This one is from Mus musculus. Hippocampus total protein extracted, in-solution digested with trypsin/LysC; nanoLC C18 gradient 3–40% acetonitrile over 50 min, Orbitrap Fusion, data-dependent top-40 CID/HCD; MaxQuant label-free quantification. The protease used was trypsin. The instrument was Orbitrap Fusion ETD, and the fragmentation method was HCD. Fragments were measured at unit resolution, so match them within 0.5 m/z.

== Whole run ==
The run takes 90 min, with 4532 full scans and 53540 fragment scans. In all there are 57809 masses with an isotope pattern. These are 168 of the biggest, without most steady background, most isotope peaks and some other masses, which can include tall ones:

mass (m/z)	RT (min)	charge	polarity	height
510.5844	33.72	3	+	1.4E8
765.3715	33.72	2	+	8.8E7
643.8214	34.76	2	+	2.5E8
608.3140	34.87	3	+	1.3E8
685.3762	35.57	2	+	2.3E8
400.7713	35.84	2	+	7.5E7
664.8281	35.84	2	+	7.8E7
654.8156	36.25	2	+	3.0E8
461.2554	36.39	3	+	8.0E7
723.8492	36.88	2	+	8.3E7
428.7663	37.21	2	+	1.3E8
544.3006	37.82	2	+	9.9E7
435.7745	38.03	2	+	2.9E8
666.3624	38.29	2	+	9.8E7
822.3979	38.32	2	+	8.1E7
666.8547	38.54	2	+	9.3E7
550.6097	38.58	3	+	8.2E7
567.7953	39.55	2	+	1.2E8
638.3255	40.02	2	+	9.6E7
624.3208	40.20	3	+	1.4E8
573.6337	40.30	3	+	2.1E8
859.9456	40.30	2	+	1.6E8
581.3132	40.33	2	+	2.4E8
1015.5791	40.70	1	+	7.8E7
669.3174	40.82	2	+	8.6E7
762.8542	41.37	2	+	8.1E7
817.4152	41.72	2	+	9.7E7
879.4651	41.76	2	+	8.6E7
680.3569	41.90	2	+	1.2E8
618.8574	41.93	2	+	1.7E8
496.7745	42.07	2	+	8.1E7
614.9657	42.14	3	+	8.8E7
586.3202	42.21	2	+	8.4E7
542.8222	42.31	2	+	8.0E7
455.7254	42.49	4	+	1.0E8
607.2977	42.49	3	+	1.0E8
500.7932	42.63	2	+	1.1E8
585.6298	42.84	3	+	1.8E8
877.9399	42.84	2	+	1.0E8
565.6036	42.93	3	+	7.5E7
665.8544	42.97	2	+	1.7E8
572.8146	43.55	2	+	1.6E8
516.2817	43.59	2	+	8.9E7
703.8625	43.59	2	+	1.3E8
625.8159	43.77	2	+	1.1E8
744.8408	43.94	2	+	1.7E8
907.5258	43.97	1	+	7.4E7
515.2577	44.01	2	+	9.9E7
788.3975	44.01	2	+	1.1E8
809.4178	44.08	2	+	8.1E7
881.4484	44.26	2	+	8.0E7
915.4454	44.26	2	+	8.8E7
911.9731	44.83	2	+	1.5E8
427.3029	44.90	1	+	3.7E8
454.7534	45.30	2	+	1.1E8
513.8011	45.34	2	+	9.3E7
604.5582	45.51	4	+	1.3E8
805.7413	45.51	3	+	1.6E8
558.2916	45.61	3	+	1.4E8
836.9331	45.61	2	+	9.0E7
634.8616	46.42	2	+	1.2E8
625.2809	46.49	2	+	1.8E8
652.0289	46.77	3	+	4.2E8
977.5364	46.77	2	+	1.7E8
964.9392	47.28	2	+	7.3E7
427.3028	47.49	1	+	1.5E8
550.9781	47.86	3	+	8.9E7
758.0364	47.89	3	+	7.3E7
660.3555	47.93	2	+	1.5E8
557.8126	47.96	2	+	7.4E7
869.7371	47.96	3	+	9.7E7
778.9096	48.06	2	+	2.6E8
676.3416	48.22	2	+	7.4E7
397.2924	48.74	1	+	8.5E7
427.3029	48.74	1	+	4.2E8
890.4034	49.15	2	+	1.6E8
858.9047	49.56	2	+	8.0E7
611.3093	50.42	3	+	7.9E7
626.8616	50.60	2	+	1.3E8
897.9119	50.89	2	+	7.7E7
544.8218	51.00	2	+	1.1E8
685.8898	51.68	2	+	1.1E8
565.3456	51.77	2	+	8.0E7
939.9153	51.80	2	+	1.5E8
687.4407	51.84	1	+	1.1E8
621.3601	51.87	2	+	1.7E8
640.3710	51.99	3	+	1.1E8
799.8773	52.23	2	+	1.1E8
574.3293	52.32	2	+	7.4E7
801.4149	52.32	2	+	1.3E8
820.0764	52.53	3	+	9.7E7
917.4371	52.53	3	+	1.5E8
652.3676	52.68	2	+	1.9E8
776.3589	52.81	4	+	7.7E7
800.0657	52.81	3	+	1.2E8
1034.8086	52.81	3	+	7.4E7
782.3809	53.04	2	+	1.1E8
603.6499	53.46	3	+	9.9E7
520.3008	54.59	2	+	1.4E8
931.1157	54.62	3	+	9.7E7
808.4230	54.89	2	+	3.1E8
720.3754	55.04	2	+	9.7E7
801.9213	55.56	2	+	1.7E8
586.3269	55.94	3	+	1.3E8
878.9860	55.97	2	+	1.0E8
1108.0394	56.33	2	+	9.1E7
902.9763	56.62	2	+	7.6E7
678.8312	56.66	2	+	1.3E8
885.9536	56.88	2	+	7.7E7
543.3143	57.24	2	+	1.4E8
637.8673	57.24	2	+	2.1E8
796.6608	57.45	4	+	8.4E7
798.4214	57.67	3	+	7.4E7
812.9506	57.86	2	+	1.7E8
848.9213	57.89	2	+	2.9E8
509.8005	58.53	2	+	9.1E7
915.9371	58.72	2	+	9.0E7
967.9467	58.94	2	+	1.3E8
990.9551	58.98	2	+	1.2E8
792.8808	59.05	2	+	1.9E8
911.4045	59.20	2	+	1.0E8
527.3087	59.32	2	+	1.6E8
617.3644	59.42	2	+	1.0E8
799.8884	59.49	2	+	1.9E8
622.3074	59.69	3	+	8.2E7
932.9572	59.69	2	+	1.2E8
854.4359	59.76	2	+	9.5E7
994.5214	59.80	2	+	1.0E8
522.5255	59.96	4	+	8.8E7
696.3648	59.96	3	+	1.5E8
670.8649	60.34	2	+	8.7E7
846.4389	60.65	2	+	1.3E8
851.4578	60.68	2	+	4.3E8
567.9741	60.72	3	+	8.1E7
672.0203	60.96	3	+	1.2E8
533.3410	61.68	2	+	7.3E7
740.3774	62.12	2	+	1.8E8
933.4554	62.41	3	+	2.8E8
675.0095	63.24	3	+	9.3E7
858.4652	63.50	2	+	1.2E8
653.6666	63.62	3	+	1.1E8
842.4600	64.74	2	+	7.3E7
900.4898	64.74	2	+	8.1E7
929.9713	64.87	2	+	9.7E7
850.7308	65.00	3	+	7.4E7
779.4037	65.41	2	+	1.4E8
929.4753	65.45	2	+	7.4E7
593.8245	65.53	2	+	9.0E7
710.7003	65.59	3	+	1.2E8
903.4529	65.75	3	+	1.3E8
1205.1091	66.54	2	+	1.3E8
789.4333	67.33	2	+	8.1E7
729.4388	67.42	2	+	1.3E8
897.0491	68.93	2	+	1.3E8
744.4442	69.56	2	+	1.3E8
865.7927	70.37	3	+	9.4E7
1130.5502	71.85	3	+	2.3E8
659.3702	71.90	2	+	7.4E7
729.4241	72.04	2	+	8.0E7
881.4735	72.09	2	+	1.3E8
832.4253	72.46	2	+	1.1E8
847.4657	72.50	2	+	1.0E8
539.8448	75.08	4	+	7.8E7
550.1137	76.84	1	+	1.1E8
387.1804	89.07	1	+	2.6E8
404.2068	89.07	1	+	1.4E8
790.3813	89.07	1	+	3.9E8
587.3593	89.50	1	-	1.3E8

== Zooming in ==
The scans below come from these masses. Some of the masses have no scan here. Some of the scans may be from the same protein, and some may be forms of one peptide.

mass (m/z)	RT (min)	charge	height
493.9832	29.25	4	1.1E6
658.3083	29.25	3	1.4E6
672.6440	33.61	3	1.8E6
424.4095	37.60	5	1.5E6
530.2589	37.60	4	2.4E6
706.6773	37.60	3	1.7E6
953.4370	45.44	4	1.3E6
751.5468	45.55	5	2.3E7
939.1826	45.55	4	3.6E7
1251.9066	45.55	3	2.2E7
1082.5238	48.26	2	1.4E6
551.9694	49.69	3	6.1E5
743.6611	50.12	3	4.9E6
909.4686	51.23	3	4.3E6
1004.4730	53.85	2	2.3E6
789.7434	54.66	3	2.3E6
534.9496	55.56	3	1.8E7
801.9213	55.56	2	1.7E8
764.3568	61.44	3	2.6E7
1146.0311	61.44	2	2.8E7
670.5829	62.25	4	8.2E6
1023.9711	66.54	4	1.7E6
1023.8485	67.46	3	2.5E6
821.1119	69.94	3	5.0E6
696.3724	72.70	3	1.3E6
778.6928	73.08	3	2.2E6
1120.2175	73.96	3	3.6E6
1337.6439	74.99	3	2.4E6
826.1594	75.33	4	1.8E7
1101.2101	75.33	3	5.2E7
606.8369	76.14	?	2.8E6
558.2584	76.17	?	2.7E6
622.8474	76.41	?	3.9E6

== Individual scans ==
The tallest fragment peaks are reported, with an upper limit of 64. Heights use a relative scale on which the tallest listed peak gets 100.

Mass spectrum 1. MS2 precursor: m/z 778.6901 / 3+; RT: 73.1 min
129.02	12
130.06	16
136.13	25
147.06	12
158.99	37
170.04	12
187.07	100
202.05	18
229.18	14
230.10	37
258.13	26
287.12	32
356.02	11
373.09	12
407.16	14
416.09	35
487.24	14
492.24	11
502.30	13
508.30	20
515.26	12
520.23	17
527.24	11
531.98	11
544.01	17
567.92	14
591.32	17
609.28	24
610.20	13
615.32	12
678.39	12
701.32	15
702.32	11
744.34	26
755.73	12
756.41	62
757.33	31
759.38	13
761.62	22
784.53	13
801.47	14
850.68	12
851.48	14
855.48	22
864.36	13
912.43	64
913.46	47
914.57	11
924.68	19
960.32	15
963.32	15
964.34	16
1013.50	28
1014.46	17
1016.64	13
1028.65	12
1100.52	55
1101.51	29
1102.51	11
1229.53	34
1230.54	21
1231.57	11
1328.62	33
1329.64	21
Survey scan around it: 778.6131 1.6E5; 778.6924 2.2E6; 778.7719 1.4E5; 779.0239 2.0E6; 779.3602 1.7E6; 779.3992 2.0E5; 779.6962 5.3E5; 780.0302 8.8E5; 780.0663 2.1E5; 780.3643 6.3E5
Peak labels: y1 at 147.06, y3 at 407.16, y4 at 508.30, y5 at 609.28, y6 at 756.41, y7 at 855.48, y8 at 912.43, y9 at 1013.50, y10 at 1100.52, y11 at 1229.53, y12 at 1328.62, y17 2+ at 924.68, y18 2+ at 960.32, b1 at 230.10, b2 at 287.12, b3 at 416.09, b4 at 487.24, b7 at 744.34, b18 2+ at 964.34, y1-NH3 at 130.06, y2-H2O at 258.13, y5-H2O at 591.32, y15-H2O 2+ at 851.48, a1 at 202.05, b6 or y11 2+ at 615.32, immonium Y at 136.13, immonium W at 158.99, y5 isotope at 610.20, y6 isotope at 757.33, y8 isotope at 913.46, y9 isotope at 1014.46, y10 isotope at 1101.51, y11 isotope at 1230.54, y12 isotope at 1329.64
First choice: (+43.01)-WGEAGAEYVVESTGVFTTMEK (fairly confident)

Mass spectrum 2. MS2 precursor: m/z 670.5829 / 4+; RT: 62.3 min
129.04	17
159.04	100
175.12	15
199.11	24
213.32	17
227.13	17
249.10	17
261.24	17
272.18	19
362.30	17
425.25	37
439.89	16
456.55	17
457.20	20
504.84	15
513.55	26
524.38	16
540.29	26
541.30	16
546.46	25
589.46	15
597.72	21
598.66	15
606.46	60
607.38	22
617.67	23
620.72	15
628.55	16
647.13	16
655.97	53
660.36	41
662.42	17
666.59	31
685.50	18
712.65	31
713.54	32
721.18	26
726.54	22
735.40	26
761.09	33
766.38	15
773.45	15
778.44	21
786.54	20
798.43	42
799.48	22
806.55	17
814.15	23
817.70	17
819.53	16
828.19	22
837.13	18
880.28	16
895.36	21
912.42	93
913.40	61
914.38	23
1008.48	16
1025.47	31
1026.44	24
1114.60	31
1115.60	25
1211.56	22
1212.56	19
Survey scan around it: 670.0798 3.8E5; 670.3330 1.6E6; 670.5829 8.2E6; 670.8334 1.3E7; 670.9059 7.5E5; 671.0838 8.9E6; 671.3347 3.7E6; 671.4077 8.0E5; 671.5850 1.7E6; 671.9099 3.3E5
Peak labels: no assignments
First choice: no reliable match

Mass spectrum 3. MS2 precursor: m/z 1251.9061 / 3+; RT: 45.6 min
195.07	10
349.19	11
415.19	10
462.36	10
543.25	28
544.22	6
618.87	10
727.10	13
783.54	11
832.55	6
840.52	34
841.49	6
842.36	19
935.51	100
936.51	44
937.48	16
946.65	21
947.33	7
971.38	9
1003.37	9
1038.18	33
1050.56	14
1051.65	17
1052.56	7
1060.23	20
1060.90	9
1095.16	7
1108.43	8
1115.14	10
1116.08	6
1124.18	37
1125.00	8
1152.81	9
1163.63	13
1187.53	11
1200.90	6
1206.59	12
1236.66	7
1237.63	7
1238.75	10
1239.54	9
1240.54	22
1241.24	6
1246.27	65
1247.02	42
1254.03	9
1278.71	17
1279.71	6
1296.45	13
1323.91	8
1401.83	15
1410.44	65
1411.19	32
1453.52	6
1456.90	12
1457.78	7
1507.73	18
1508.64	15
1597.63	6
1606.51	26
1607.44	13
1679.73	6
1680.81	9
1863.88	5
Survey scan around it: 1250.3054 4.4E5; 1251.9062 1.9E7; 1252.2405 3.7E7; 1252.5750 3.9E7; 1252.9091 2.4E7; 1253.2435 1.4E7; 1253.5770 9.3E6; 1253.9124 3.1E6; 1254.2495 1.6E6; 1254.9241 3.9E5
Peak labels: y3 at 349.19, y4 at 462.36, y8 at 935.51, y9 at 1050.56, y10 at 1163.63, y11 at 1278.71, y14 at 1507.73, y19 2+ at 1038.18, y20 2+ at 1095.16, y24 2+ at 1323.91, y26 2+ at 1456.90, y29 2+ at 1606.51, y32 3+ at 1187.53, y33 3+ at 1206.59, b2 at 195.07, b4 at 415.19, b5 at 543.25, b8 at 842.36, b9 at 971.38, b10 at 1108.43, b11 at 1236.66, b11 2+ at 618.87, b13 2+ at 727.10, b14 2+ at 783.54, b15 at 1679.73, b15 2+ at 840.52, b17 2+ at 946.65, b18 2+ at 1003.37, b19 2+ at 1060.23, b20 2+ at 1124.18, b21 2+ at 1152.81, b23 2+ at 1238.75, b24 2+ at 1296.45, b26 2+ at 1410.44, b20-H2O 2+ at 1115.14, a17 at 1863.88, prec-H2O 3+ at 1246.27, b5 isotope at 544.22, y8 isotope at 936.51, y11 isotope at 1279.71, y14 isotope at 1508.64
First choice: HGGYQPSDEHKTDLNPDNLQGGDDLDPNYVLSSR (confident)

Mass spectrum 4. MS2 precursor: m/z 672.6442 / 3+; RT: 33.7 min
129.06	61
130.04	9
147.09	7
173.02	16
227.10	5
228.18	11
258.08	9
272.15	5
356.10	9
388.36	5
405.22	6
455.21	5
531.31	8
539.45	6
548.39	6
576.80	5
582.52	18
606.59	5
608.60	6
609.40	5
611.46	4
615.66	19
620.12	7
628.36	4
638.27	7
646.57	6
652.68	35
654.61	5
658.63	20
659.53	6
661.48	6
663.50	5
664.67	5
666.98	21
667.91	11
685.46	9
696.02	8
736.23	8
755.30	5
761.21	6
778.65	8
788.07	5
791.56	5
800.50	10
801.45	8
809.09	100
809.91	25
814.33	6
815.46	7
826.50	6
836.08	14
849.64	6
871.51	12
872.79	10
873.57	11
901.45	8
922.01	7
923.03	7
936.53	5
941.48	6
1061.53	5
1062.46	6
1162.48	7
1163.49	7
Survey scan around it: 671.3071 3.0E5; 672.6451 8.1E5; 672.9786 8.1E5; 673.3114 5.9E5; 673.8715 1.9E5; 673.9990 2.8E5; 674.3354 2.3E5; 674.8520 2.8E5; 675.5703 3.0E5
Peak labels: y1 at 147.09, y4 at 548.39, y5 at 685.46, y6 at 814.33, y7 at 901.45, y8 at 1061.53, y9 at 1162.48, y11 2+ at 696.02, y13 2+ at 809.09, y14 2+ at 872.79, y15 3+ at 615.66, b1 at 173.02, b2 at 272.15, b6 at 755.30, b14 2+ at 871.51, y1-H2O at 129.06, y2-NH3 at 258.08
First choice: (+43.01)-EVKPEEVTC(+57.02)SEHC(+57.02)LQK (fairly confident)

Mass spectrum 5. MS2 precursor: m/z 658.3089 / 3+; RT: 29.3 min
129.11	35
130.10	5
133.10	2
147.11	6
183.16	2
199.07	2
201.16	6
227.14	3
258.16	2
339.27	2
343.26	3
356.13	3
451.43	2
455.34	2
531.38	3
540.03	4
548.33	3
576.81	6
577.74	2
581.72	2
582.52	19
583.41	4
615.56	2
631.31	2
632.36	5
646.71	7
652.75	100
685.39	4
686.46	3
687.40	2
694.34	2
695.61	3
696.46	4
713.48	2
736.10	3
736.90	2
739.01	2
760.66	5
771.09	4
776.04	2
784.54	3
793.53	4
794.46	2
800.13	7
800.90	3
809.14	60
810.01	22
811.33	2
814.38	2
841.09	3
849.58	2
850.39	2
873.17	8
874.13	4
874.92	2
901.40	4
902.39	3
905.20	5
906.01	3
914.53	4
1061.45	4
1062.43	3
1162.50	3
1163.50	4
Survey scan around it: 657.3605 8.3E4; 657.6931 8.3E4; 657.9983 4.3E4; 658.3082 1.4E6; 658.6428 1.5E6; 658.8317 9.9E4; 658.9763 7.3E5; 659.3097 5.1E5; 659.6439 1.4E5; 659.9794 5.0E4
Relative to scan 4, this peptide measures about 43.01 Da lighter. Recurring here: that scan's y4, y5, y6, y7, y8, y9, y13 2+ and y14 2+.
Peak labels: y1 at 147.11, y4 at 548.33, y5 at 685.39, y5 2+ at 343.26, y6 at 814.38, y7 at 901.40, y8 at 1061.45, y9 at 1162.50, y9 2+ at 581.72, y13 2+ at 809.14, y14 2+ at 873.17, y14 3+ at 582.52, b7 at 811.33, y1-H2O at 129.11, a2 at 201.16, prec-H2O 3+ at 652.75, y7 isotope at 902.39, y8 isotope at 1062.43
First choice: EVKPEEVTC(+57.02)SEHC(+57.02)LQK (confident)

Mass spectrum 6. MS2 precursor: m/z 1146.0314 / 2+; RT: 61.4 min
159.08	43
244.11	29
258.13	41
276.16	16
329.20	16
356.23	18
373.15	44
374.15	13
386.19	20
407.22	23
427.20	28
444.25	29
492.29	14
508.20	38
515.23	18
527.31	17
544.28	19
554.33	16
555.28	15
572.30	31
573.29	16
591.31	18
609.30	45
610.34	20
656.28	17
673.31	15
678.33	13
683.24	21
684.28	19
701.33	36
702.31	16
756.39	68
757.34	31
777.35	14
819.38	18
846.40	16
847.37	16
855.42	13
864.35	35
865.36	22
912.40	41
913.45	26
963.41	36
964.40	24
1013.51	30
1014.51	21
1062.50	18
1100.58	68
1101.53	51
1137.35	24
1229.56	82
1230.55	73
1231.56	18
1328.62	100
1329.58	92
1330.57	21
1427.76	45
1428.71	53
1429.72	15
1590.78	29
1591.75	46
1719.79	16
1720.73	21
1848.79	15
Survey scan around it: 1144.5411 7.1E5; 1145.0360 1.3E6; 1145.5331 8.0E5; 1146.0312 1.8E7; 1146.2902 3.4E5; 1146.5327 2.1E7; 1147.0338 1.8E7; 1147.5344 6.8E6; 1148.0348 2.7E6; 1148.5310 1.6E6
Relative to scan 1, the neutral mass is about 43.00 Da lighter. Recurring here: that scan's y5, y6, y7, y8, y9, y10, y11 and y12. Shifted by that mass: scan 1's b2 to 244.11, b3 to 373.15, b4 to 444.25, b7 to 701.33.
Peak labels: y2 at 276.16, y3 at 407.22, y4 at 508.20, y5 at 609.30, y6 at 756.39, y7 at 855.42, y8 at 912.40, y9 at 1013.51, y10 at 1100.58, y11 at 1229.56, y12 at 1328.62, y13 at 1427.76, y14 at 1590.78, y15 at 1719.79, b2 at 244.11, b3 at 373.15, b4 at 444.25, b6 at 572.30, b7 at 701.33, b8 at 864.35, b9 at 963.41, b10 at 1062.50, y2-H2O at 258.13, y5-H2O at 591.31, b4-NH3 at 427.20, b6-H2O at 554.33, b7-H2O at 683.24, b8-H2O at 846.40, a6 at 544.28, a7 at 673.31, prec-H2O 2+ at 1137.35, b3 isotope at 374.15, y5 isotope at 610.34, b7 isotope at 702.31, y6 isotope at 757.34, b8 isotope at 865.36, y8 isotope at 913.45, b9 isotope at 964.40, y9 isotope at 1014.51, y10 isotope at 1101.53, y11 isotope at 1230.55, y12 isotope at 1329.58, y15 isotope at 1720.73
First choice: WGEAGAEYVVESTGVFTTMEK (confident)

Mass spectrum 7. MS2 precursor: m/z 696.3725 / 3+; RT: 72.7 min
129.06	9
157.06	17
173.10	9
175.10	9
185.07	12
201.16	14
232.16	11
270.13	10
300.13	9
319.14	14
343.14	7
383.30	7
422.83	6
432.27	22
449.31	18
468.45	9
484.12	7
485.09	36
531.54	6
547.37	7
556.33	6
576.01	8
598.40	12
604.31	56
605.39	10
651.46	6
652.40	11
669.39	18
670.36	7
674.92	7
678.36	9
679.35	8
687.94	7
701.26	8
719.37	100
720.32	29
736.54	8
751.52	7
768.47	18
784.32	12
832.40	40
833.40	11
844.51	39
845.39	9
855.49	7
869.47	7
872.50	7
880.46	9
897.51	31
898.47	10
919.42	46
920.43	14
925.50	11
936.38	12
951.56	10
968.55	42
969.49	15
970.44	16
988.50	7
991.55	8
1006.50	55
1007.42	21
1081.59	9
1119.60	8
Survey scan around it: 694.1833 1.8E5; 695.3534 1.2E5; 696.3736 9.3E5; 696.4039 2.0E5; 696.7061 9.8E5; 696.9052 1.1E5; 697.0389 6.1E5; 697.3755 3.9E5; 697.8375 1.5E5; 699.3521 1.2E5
Peak labels: y1 at 175.10, y2 at 232.16, y3 at 319.14, y4 at 432.27, y5 at 547.37, y6 at 604.31, y7 at 719.37, y8 at 832.40, y9 at 919.42, y10 at 1006.50, y11 at 1119.60, b5 at 598.40, b6 at 669.39, b7 at 768.47, b8 at 897.51, b8 2+ at 449.31, b9 at 968.55, b10 at 1081.59, y1-H2O at 157.06, y10-H2O at 988.50, y15-H2O 2+ at 736.54, b6-NH3 at 652.40, b7-NH3 at 751.52, b8-NH3 at 880.46, b9-NH3 at 951.56, b11-H2O 2+ at 576.01, a8 at 869.47, b9 2+ or b4 at 485.09, y6 isotope at 605.39, b6 isotope at 670.36, y7 isotope at 720.32, y8 isotope at 833.40, b8 isotope at 898.47, y9 isotope at 920.43, b9 isotope at 969.49, y10 isotope at 1007.42
First choice: (+43.01)-AIEKLAVEALSSLDGDLSGR (tentative) / AIEK(+43.01)LAVEALSSLDGDLSGR (doubtful)

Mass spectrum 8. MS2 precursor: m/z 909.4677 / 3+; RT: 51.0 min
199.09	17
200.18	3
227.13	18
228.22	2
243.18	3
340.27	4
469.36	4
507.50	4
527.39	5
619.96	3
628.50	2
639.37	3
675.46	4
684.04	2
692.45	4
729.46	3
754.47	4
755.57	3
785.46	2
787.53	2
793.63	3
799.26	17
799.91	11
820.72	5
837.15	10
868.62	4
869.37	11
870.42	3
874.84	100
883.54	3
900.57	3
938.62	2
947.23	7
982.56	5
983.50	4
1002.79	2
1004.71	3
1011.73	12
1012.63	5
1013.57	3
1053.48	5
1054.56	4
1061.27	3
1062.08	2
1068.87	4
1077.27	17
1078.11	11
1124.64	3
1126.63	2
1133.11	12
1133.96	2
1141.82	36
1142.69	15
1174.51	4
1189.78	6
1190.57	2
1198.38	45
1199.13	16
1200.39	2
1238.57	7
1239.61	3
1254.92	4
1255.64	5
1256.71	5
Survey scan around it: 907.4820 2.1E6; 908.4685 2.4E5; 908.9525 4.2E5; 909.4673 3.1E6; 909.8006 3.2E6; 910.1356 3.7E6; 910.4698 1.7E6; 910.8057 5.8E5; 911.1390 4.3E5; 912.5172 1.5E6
Peak labels: b2 at 227.13, b3 at 340.27, b4 at 469.36, b6 at 729.46, b9 at 1126.63, b10 at 1255.64, b11 2+ at 692.45, b14 2+ at 820.72, a2 at 199.09, b10 isotope at 1256.71
First choice: LLIEMEQRLEQGQAIDDLM(+57.02)PAQK (tentative) / LLIEMEQRLEQGQAID(+57.02)DLMPAQK (doubtful) / LLIEMEQRLEQGQAIDD(+57.02)LMPAQK (doubtful)

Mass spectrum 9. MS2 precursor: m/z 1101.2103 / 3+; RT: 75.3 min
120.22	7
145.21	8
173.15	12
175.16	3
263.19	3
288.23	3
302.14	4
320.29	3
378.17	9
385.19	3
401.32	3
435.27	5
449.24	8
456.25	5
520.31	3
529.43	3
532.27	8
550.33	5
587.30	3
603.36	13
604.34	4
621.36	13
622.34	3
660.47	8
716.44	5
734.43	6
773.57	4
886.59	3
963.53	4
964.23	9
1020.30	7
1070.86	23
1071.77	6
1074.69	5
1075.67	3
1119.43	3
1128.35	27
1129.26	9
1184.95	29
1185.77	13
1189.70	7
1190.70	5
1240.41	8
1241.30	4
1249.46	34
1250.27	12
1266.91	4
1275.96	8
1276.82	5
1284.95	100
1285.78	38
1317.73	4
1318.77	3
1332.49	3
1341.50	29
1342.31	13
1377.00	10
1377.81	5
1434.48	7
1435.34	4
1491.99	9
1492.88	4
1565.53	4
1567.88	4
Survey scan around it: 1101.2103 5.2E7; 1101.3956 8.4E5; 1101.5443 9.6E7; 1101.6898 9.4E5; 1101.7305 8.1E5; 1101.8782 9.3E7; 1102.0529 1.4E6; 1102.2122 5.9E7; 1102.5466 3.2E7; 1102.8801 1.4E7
Peak labels: y1 at 175.16, y2 at 288.23, y3 at 401.32, y4 at 529.43, y5 at 660.47, y6 at 773.57, y7 at 886.59, y9 at 1074.69, y10 at 1189.70, y11 at 1317.73, y13 at 1567.88, y16 2+ at 963.53, y17 2+ at 1020.30, y18 2+ at 1070.86, y19 2+ at 1128.35, y20 2+ at 1184.95, y21 2+ at 1249.46, y22 2+ at 1284.95, y23 2+ at 1341.50, y24 2+ at 1377.00, y25 2+ at 1434.48, y26 2+ at 1491.99, y27 2+ at 1565.53, b2 at 173.15, b3 at 320.29, b4 at 435.27, b5 at 550.33, b6 at 621.36, b7 at 734.43, b3-H2O at 302.14, b5-H2O at 532.27, b6-H2O at 603.36, b7-H2O at 716.44, a2 at 145.21, immonium F at 120.22, b6-H2O isotope at 604.34, b6 isotope at 622.34, y9 isotope at 1075.67, y10 isotope at 1190.70, y11 isotope at 1318.77
First choice: TAFDDAIAELDTLNEDSYKDSTLIMQLLR (confident)

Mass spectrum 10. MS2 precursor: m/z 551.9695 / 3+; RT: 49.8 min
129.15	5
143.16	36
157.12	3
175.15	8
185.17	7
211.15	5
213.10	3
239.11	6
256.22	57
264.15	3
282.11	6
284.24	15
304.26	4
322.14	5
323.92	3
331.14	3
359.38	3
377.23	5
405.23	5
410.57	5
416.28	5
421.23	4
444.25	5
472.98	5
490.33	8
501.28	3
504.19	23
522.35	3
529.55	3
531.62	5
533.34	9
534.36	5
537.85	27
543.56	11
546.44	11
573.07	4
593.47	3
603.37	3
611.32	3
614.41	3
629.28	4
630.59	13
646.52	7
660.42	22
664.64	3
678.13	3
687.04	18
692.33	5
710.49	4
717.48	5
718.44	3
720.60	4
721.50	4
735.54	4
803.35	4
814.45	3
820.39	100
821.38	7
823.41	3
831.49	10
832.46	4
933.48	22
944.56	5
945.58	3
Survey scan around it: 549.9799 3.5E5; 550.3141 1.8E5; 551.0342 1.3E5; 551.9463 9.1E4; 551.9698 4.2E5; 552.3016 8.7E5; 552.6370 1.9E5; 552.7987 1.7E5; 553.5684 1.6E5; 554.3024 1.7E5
Peak labels: y1 at 175.15, y2 at 304.26, y3 at 405.23, y4 at 533.34, y5 at 646.52, y6 at 717.48, y7 at 831.49, y7 2+ at 416.28, y8 at 944.56, y8 2+ at 472.98, y9 2+ at 522.35, y11 2+ at 630.59, y12 2+ at 687.04, y13 3+ at 504.19, b2 at 282.11, b5 at 611.32, b6 at 710.49, b7 at 823.41, y1-H2O at 157.12, b2-H2O at 264.15, b3-H2O at 377.23, b6-H2O at 692.33, y6 isotope at 718.44, y7 isotope at 832.46, y8 isotope at 945.58
First choice: (+43.01)-THIDTVINALKTER (leaning)

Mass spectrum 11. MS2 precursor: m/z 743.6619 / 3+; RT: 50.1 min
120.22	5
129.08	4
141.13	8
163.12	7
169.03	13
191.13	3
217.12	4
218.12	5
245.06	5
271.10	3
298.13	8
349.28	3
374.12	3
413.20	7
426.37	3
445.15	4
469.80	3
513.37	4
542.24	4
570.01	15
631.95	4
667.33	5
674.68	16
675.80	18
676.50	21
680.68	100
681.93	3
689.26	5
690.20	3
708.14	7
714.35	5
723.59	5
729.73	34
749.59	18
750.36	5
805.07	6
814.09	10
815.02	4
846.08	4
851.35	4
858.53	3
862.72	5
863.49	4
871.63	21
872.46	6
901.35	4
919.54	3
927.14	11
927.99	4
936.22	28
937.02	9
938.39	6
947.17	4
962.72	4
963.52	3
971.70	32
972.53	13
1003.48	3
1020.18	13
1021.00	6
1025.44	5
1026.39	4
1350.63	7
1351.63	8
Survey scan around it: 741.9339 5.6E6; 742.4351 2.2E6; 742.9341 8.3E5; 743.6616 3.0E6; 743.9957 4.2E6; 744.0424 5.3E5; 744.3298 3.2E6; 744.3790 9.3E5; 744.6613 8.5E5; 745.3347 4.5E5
Peak labels: y2 at 218.12, y3 at 349.28, y7 at 851.35, y7 2+ at 426.37, y8 at 938.39, y8 2+ at 469.80, y9 at 1025.44, y9 2+ at 513.37, y10 2+ at 570.01, y12 at 1350.63, y12 2+ at 675.80, y14 2+ at 814.09, y15 2+ at 871.63, y16 2+ at 936.22, y17 2+ at 971.70, y18 2+ at 1020.18, b1 at 191.13, y1-H2O at 129.08, y16-H2O 2+ at 927.14, a1 at 163.12, y18-H2O 3+ or y18-NH3 3+ at 674.68, y18 3+ or b12-H2O 2+ at 680.68, y13 2+ or b13-H2O 2+ at 749.59, immonium F at 120.22, y9 isotope at 1026.39, y12 isotope at 1351.63
First choice: (+43.01)-FPAEDEFPDLSSHNNHMAK (leaning)

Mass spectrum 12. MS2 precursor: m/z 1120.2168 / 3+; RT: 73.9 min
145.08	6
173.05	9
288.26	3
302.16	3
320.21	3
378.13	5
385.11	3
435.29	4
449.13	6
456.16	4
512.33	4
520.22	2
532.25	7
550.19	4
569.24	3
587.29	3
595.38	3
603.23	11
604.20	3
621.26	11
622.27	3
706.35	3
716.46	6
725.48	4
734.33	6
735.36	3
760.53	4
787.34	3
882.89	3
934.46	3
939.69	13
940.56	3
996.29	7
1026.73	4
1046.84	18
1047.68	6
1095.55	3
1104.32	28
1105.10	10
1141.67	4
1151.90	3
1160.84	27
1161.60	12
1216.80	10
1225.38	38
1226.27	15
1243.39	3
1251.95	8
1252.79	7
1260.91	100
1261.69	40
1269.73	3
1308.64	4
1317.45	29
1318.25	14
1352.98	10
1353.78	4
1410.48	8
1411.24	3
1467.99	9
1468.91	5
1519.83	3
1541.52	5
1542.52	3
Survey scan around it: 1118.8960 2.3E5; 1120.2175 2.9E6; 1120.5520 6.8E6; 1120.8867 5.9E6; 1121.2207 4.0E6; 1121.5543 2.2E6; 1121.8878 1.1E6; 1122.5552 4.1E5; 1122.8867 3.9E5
Peak labels: y2 at 288.26, b2 at 173.05, b3 at 320.21, b4 at 435.29, b5 at 550.19, b6 at 621.26, b7 at 734.33, b9 at 934.46, y4-NH3 at 512.33, y8-H2O at 1026.73, y12-H2O at 1519.83, b3-H2O at 302.16, b5-H2O at 532.25, b6-H2O at 603.23, b7-H2O at 716.46, b8-H2O at 787.34, a2 at 145.08, a7 at 706.35, b6-H2O isotope at 604.20, b6 isotope at 622.27, b7 isotope at 735.36
First choice: TAFDDAIAELDTLNEDSYKDSTLIM(+57.02)QLLR (doubtful) / TAFDDAIAELDTLNE(+57.02)DSYKDSTLIMQLLR (doubtful) / TAFDDAIAELD(+57.02)TLNEDSYKDSTLIMQLLR (doubtful) / TAFDDAIAELDTLNED(+57.02)SYKDSTLIMQLLR (doubtful)

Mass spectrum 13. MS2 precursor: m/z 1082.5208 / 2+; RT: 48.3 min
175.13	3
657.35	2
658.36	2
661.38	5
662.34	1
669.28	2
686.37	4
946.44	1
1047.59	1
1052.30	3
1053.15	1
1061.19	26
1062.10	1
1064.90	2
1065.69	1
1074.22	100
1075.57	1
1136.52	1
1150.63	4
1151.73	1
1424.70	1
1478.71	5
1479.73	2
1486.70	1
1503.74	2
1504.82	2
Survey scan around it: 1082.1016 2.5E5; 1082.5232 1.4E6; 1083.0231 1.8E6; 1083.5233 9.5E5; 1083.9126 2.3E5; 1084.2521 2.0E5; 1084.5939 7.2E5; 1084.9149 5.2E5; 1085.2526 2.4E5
Peak labels: y1 at 175.13, y6 at 661.38, y15 at 1478.71, b7 at 686.37, b16 at 1503.74, b7-NH3 at 669.28, b16-NH3 at 1486.70, y6 isotope at 662.34, y15 isotope at 1479.73, b16 isotope at 1504.82
First choice: (+43.01)-RGTGGVDTAAVGGVFDVSNADR (doubtful)

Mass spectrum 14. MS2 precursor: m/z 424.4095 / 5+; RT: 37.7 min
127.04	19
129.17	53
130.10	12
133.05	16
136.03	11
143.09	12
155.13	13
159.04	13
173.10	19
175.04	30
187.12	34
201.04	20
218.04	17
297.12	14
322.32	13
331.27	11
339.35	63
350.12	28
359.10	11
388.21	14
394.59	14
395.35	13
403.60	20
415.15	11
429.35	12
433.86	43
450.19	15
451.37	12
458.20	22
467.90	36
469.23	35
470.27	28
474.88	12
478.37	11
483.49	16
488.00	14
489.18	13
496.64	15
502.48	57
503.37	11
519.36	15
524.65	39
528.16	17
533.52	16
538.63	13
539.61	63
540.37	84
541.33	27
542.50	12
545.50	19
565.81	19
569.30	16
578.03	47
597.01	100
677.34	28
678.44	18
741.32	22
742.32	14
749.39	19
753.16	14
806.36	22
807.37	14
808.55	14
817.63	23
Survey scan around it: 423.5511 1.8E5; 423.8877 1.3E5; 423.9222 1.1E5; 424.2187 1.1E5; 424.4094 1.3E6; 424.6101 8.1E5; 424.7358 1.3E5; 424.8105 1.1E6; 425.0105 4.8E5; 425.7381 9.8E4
Peak labels: y1 at 175.04, y3 at 469.23, y4 at 540.37, y5 at 677.34, y5 2+ at 339.35, y6 at 806.36, y7 2+ at 467.90, y12 2+ at 753.16, y12 3+ at 502.48, y13 2+ at 817.63, y14 3+ at 578.03, y15 3+ at 597.01, a2 at 143.09, b4 or y9 3+ at 388.21, y4 isotope at 541.33, y6 isotope at 807.37
First choice: LGC(+57.02)GPEGERDIKEHAFFR (confident)

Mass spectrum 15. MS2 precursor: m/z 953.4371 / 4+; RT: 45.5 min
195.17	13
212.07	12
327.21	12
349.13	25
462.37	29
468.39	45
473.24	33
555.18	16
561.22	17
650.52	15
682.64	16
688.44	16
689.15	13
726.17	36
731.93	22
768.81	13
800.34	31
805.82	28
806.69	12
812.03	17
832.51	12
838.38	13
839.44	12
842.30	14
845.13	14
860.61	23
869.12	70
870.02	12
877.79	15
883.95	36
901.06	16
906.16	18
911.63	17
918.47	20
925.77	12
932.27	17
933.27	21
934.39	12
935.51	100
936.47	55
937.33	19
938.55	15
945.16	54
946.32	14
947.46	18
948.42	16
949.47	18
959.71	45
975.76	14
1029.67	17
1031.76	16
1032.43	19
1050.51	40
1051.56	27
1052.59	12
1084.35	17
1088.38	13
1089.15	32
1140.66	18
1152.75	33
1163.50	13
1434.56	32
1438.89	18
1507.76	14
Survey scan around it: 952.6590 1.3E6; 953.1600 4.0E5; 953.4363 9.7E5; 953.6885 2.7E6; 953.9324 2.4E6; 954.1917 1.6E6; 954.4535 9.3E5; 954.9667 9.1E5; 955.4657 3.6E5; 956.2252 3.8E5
Peak labels: y3 at 349.13, y4 at 462.37, y5 at 561.22, y7 at 838.38, y8 at 935.51, y8 2+ at 468.39, y9 at 1050.51, y10 at 1163.50, y14 at 1507.76, y17 2+ at 932.27, b2 at 195.17, b8 at 842.30, b14 2+ at 812.03, b15 2+ at 869.12, b17 3+ at 650.52, b18 2+ at 1031.76, b19 2+ at 1088.38, b20 2+ at 1152.75, b20 3+ at 768.81, b26 2+ at 1438.89, b26 3+ at 959.71, y8-NH3 at 918.47, b19 3+ or y13 2+ at 726.17, b29 3+ or y29-H2O 3+ at 1084.35, y8 isotope at 936.47, y9 isotope at 1051.56
First choice: HGGYQPSDEH(+57.02)KTDLNPDNLQGGDDLDPNYVLSSR (doubtful) / HGGYQPSDEHKTD(+57.02)LNPDNLQGGDDLDPNYVLSSR (doubtful) / HGGYQPSDE(+57.02)HKTDLNPDNLQGGDDLDPNYVLSSR (doubtful) / HGGYQPSDEHK(+57.02)TDLNPDNLQGGDDLDPNYVLSSR (doubtful)

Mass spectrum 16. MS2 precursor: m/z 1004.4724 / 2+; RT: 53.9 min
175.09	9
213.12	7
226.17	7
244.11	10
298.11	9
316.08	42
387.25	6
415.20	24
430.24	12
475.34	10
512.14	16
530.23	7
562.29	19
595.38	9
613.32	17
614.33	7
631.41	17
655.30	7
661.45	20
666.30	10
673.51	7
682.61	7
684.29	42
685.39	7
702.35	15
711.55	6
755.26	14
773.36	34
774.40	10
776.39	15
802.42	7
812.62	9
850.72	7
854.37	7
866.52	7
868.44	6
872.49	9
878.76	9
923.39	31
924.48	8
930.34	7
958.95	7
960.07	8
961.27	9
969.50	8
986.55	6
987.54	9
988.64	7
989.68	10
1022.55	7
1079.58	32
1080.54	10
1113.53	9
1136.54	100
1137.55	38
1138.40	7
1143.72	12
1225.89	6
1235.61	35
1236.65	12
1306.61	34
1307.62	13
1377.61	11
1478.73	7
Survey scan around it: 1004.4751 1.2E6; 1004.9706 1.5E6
Peak labels: y1 at 175.09, y4 at 475.34, y5 at 562.29, y6 at 661.45, y7 at 776.39, y8 at 923.39, y9 at 1022.55, y10 at 1079.58, y11 at 1136.54, y12 at 1235.61, y13 at 1306.61, y14 at 1377.61, y15 at 1478.73, b4 at 316.08, b5 at 415.20, b6 at 530.23, b7 at 631.41, b8 at 702.35, b9 at 773.36, b10 at 872.49, b12 at 986.55, y18-H2O 2+ at 866.52, b4-H2O at 298.11, b6-H2O at 512.14, b7-H2O at 613.32, b8-H2O at 684.29, b9-H2O at 755.26, b10-H2O at 854.37, a5 at 387.25, b7-H2O isotope at 614.33, b8-H2O isotope at 685.39, b9 isotope at 774.40, y8 isotope at 924.48, y10 isotope at 1080.54, y11 isotope at 1137.55, y12 isotope at 1236.65, y13 isotope at 1307.62
First choice: (+43.01)-GTGGVDTAAVGGVFDVSNADR (leaning)

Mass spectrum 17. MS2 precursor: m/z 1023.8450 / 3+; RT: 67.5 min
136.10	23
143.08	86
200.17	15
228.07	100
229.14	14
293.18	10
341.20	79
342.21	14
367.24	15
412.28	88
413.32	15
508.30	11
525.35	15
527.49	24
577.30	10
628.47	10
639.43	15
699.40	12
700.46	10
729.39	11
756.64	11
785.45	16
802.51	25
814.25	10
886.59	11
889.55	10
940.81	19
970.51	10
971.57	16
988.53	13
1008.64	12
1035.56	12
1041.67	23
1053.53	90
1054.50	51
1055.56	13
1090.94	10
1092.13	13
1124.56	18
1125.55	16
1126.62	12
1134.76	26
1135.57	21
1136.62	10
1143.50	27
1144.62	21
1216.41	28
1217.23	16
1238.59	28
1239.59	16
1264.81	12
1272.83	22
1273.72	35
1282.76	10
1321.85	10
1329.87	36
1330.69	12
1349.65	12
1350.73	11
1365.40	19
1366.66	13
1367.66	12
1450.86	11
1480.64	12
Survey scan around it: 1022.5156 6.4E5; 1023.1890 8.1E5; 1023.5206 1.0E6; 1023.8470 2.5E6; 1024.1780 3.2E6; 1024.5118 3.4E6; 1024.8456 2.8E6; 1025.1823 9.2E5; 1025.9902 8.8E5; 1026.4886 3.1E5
Peak labels: y5 at 628.47, y6 at 699.40, y9 at 1053.53, y9 2+ at 527.49, y10 at 1124.56, y11 at 1238.59, y12 at 1366.66, y15 2+ at 886.59, y17 2+ at 1041.67, y18 2+ at 1090.94, y19 2+ at 1134.76, y20 2+ at 1216.41, y22 2+ at 1329.87, y23 2+ at 1365.40, b2 at 228.07, b3 at 341.20, b4 at 412.28, b5 at 525.35, b6 at 639.43, b7 at 802.51, b8 at 889.55, b9 at 988.53, y9-H2O at 1035.56, y12-NH3 at 1349.65, b7-NH3 at 785.45, b9-H2O at 970.51, b9-NH3 at 971.57, a1 at 143.08, a2 or y2-H2O at 200.17, immonium Y at 136.10, b4 isotope at 413.32, y9 isotope at 1054.50, y10 isotope at 1125.55, y11 isotope at 1239.59, y12-NH3 isotope at 1350.73, y12 isotope at 1367.66
First choice: (+57.02)-LGLALNYSVFYYEIQNAPEQAC(+57.02)HLAK (leaning)

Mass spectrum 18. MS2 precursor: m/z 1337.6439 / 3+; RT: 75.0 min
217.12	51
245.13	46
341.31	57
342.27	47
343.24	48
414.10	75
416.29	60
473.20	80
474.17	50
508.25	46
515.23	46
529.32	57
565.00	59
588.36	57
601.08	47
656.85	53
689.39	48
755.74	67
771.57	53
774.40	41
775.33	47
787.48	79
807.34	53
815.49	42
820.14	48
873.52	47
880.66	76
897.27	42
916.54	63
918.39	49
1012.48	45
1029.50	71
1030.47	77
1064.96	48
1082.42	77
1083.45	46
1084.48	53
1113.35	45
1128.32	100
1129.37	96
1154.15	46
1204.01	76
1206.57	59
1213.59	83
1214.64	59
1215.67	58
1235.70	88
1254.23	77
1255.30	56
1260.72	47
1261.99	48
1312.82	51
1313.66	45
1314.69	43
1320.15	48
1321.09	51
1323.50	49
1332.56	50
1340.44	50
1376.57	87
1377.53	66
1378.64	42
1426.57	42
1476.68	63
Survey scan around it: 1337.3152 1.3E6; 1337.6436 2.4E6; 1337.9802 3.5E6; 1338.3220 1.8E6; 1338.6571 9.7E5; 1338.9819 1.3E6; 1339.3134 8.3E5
Peak labels: y3 at 341.31, y5 at 529.32, y7 at 807.34, y12 at 1476.68, y20 2+ at 1235.70, b4 at 416.29, b8 at 787.48, b9 at 916.54, b10 at 1029.50, b11 2+ at 565.00, b13 at 1312.82, b15 2+ at 771.57, b16 2+ at 820.14, b13 isotope at 1313.66
First choice: AAIC(+57.02)SGKVEIVAINDPFIDLNYMVYMFQ(+0.98)YDSTHGK (tentative) / AAIC(+57.02)SGKVEIVAINDPFIDLNYMVYMFQYDSTHGK with an M+1 precursor (doubtful) / AAIC(+57.02)SGKVEIVAINDPFIDLN(+0.98)YMVYMFQYDSTHGK (doubtful)

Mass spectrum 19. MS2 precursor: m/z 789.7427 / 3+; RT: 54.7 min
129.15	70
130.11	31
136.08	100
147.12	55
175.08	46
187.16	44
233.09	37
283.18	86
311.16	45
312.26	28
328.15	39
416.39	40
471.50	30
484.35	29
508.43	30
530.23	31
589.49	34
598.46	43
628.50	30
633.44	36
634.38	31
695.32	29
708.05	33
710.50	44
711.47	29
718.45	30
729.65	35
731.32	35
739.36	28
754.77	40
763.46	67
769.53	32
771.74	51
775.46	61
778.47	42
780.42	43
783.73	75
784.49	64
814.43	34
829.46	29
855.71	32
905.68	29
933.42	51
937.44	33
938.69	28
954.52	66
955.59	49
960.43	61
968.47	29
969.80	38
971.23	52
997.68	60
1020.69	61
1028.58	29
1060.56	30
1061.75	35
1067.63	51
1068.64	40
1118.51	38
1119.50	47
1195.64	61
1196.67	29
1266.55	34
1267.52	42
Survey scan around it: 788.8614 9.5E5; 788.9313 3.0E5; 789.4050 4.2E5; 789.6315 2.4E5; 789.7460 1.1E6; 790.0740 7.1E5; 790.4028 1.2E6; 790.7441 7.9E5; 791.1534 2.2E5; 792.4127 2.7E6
Peak labels: y1 at 147.12, y4 at 484.35, y6 at 711.47, y8 at 954.52, y9 at 1067.63, y10 at 1195.64, y10 2+ at 598.46, y17 2+ at 997.68, y18 2+ at 1061.75, y19 2+ at 1119.50, b6 at 731.32, b8 at 960.43, b9 2+ at 530.23, y1-H2O at 129.15, y12-H2O 2+ at 695.32, y15 3+ or y10-H2O 2+ at 589.49, prec-H2O 3+ at 783.73, y8 isotope at 955.59, y9 isotope at 1068.64, y10 isotope at 1196.67
First choice: (+43.01)-SDKDLETQVIQLNEQVHSLK (tentative) / SDK(+43.01)DLETQVIQLNEQVHSLK (doubtful)

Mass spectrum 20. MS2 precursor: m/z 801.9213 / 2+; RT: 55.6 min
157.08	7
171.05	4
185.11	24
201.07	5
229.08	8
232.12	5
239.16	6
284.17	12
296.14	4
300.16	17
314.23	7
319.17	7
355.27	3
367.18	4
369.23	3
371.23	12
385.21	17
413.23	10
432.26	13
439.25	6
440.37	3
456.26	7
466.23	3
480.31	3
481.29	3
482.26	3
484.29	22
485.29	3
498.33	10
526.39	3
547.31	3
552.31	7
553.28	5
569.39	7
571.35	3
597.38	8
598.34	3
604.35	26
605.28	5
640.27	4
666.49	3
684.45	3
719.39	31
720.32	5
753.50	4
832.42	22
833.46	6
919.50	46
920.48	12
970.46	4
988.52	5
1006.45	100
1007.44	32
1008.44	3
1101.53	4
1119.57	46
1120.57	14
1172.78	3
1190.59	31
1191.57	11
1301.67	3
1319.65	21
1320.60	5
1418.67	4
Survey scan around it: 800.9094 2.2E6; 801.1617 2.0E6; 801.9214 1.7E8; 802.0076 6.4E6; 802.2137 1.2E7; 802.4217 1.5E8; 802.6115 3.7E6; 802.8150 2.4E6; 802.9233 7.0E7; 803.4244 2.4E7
Peak labels: y2 at 232.12, y3 at 319.17, y4 at 432.26, y5 at 547.31, y6 at 604.35, y7 at 719.39, y8 at 832.42, y9 at 919.50, y10 at 1006.45, y11 at 1119.57, y12 at 1190.59, y13 at 1319.65, y14 at 1418.67, b2 at 185.11, b3 at 284.17, b4 at 413.23, b5 at 484.29, b6 at 597.38, b7 at 684.45, y10-H2O at 988.52, y11-H2O at 1101.53, y13-H2O at 1301.67, b5-H2O at 466.23, b7-H2O at 666.49, b8-H2O at 753.50, a4 at 385.21, a5 at 456.26, a6 at 569.39, b5 isotope at 485.29, b6 isotope at 598.34, y6 isotope at 605.28, y7 isotope at 720.32, y8 isotope at 833.46, y9 isotope at 920.48, y10 isotope at 1007.44, y11 isotope at 1120.57, y12 isotope at 1191.57, y13 isotope at 1320.60
First choice: LAVEALSSLDGDLSGR (confident)

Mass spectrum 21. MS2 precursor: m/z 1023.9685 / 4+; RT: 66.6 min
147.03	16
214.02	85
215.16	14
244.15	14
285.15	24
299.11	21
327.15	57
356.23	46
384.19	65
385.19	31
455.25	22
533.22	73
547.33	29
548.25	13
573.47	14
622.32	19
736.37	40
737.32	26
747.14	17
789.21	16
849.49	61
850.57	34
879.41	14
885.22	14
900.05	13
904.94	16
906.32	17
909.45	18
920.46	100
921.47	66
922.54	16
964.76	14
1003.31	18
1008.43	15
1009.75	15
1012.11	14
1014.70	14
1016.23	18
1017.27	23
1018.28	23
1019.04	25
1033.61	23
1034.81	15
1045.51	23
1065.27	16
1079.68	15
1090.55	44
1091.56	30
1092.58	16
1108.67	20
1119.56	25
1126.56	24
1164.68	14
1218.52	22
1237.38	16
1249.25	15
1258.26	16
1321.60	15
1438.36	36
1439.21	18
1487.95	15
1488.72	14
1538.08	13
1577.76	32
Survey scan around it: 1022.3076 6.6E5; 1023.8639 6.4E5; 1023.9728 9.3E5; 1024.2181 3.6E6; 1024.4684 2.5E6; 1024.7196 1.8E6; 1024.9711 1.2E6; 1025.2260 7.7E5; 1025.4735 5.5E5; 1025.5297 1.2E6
Peak labels: y1 at 147.03, y5 at 622.32, y6 at 736.37, y7 at 849.49, y8 at 920.46, y9 at 1033.61, y10 at 1090.55, y22 2+ at 1126.56, y28 2+ at 1487.95, y34 3+ at 1237.38, b2 at 214.02, b3 at 327.15, b4 at 384.19, b5 at 547.33, b10 at 1119.56, a3 at 299.11, a4 at 356.23, b11 or y12 at 1218.52, y27 2+ or b26 2+ at 1438.36, b5 isotope at 548.25, y7 isotope at 850.57, y8 isotope at 921.47, y9 isotope at 1034.81
First choice: (+43.01)-GILGYTEDQVVSC(+57.02)DFNSNSHSSTFDAGAGIALNDNFVK (tentative)

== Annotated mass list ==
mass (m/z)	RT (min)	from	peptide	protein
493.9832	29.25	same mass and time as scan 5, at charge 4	EVKPEEVTC(+57.02)SEHC(+57.02)LQK	Timm9
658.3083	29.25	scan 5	EVKPEEVTC(+57.02)SEHC(+57.02)LQK	Timm9
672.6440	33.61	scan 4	(+43.01)-EVKPEEVTC(+57.02)SEHC(+57.02)LQK	Timm9
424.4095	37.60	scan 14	LGC(+57.02)GPEGERDIKEHAFFR	Prkcb
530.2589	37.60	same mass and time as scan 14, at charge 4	LGC(+57.02)GPEGERDIKEHAFFR	Prkcb
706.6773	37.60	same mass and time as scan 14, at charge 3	LGC(+57.02)GPEGERDIKEHAFFR	Prkcb
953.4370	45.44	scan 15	HGGYQPSDEH(+57.02)KTDLNPDNLQGGDDLDPNYVLSSR (only a guess)	Ckb, if the peptide is right
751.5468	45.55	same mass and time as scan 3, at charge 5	HGGYQPSDEHKTDLNPDNLQGGDDLDPNYVLSSR	Ckb
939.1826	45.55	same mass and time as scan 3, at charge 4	HGGYQPSDEHKTDLNPDNLQGGDDLDPNYVLSSR	Ckb
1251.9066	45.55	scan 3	HGGYQPSDEHKTDLNPDNLQGGDDLDPNYVLSSR	Ckb
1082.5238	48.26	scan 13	(+43.01)-RGTGGVDTAAVGGVFDVSNADR (only a guess)	Ckb, if the peptide is right
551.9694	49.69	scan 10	(+43.01)-THIDTVINALKTER (uncertain)	Ap2a1, if the peptide is right
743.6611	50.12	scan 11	(+43.01)-FPAEDEFPDLSSHNNHMAK (uncertain)	Ckb, if the peptide is right
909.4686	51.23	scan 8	LLIEMEQRLEQGQAIDDLM(+57.02)PAQK (uncertain)	Ckb, if the peptide is right
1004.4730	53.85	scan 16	(+43.01)-GTGGVDTAAVGGVFDVSNADR (uncertain)	Ckb, if the peptide is right
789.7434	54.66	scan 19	(+43.01)-SDKDLETQVIQLNEQVHSLK (only a guess)	Mapre2, if the peptide is right
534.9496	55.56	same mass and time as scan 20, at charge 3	LAVEALSSLDGDLSGR	Ckb
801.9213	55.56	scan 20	LAVEALSSLDGDLSGR	Ckb
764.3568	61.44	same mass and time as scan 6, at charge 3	WGEAGAEYVVESTGVFTTMEK	Gapdh
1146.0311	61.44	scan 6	WGEAGAEYVVESTGVFTTMEK	Gapdh
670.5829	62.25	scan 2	unknown	-
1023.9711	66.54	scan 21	(+43.01)-GILGYTEDQVVSC(+57.02)DFNSNSHSSTFDAGAGIALNDNFVK (only a guess)	Gapdh, if the peptide is right
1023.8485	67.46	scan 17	(+57.02)-LGLALNYSVFYYEIQNAPEQAC(+57.02)HLAK (uncertain)	Ywhag, if the peptide is right
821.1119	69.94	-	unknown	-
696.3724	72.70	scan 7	(+43.01)-AIEKLAVEALSSLDGDLSGR (site uncertain)	Ckb
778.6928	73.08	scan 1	(+43.01)-WGEAGAEYVVESTGVFTTMEK	Gapdh
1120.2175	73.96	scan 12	TAFDDAIAELDTLNEDSYKDSTLIM(+57.02)QLLR (only a guess)	Ywhag, if the peptide is right
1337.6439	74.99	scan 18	AAIC(+57.02)SGKVEIVAINDPFIDLNYMVYMFQ(+0.98)YDSTHGK (modification uncertain)	Gapdh
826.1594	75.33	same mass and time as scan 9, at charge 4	TAFDDAIAELDTLNEDSYKDSTLIMQLLR	Ywhag
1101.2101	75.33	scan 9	TAFDDAIAELDTLNEDSYKDSTLIMQLLR	Ywhag
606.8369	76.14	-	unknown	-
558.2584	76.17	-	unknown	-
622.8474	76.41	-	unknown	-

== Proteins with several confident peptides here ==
- Scans 1, 6 and 18: 2 peptides of Glyceraldehyde-3-phosphate dehydrogenase (Gapdh, P16858). These scans cover residues 19-53 and 85-105 of its 333 residues. Scan 21 may belong here too.
- Scans 3, 7 and 20: 3 peptides of Creatine kinase B-type (Ckb, Q04447). These scans cover residues 97-130 and 153-172 of its 381 residues. Scans 8, 11, 13, 15 and 16 may belong here too.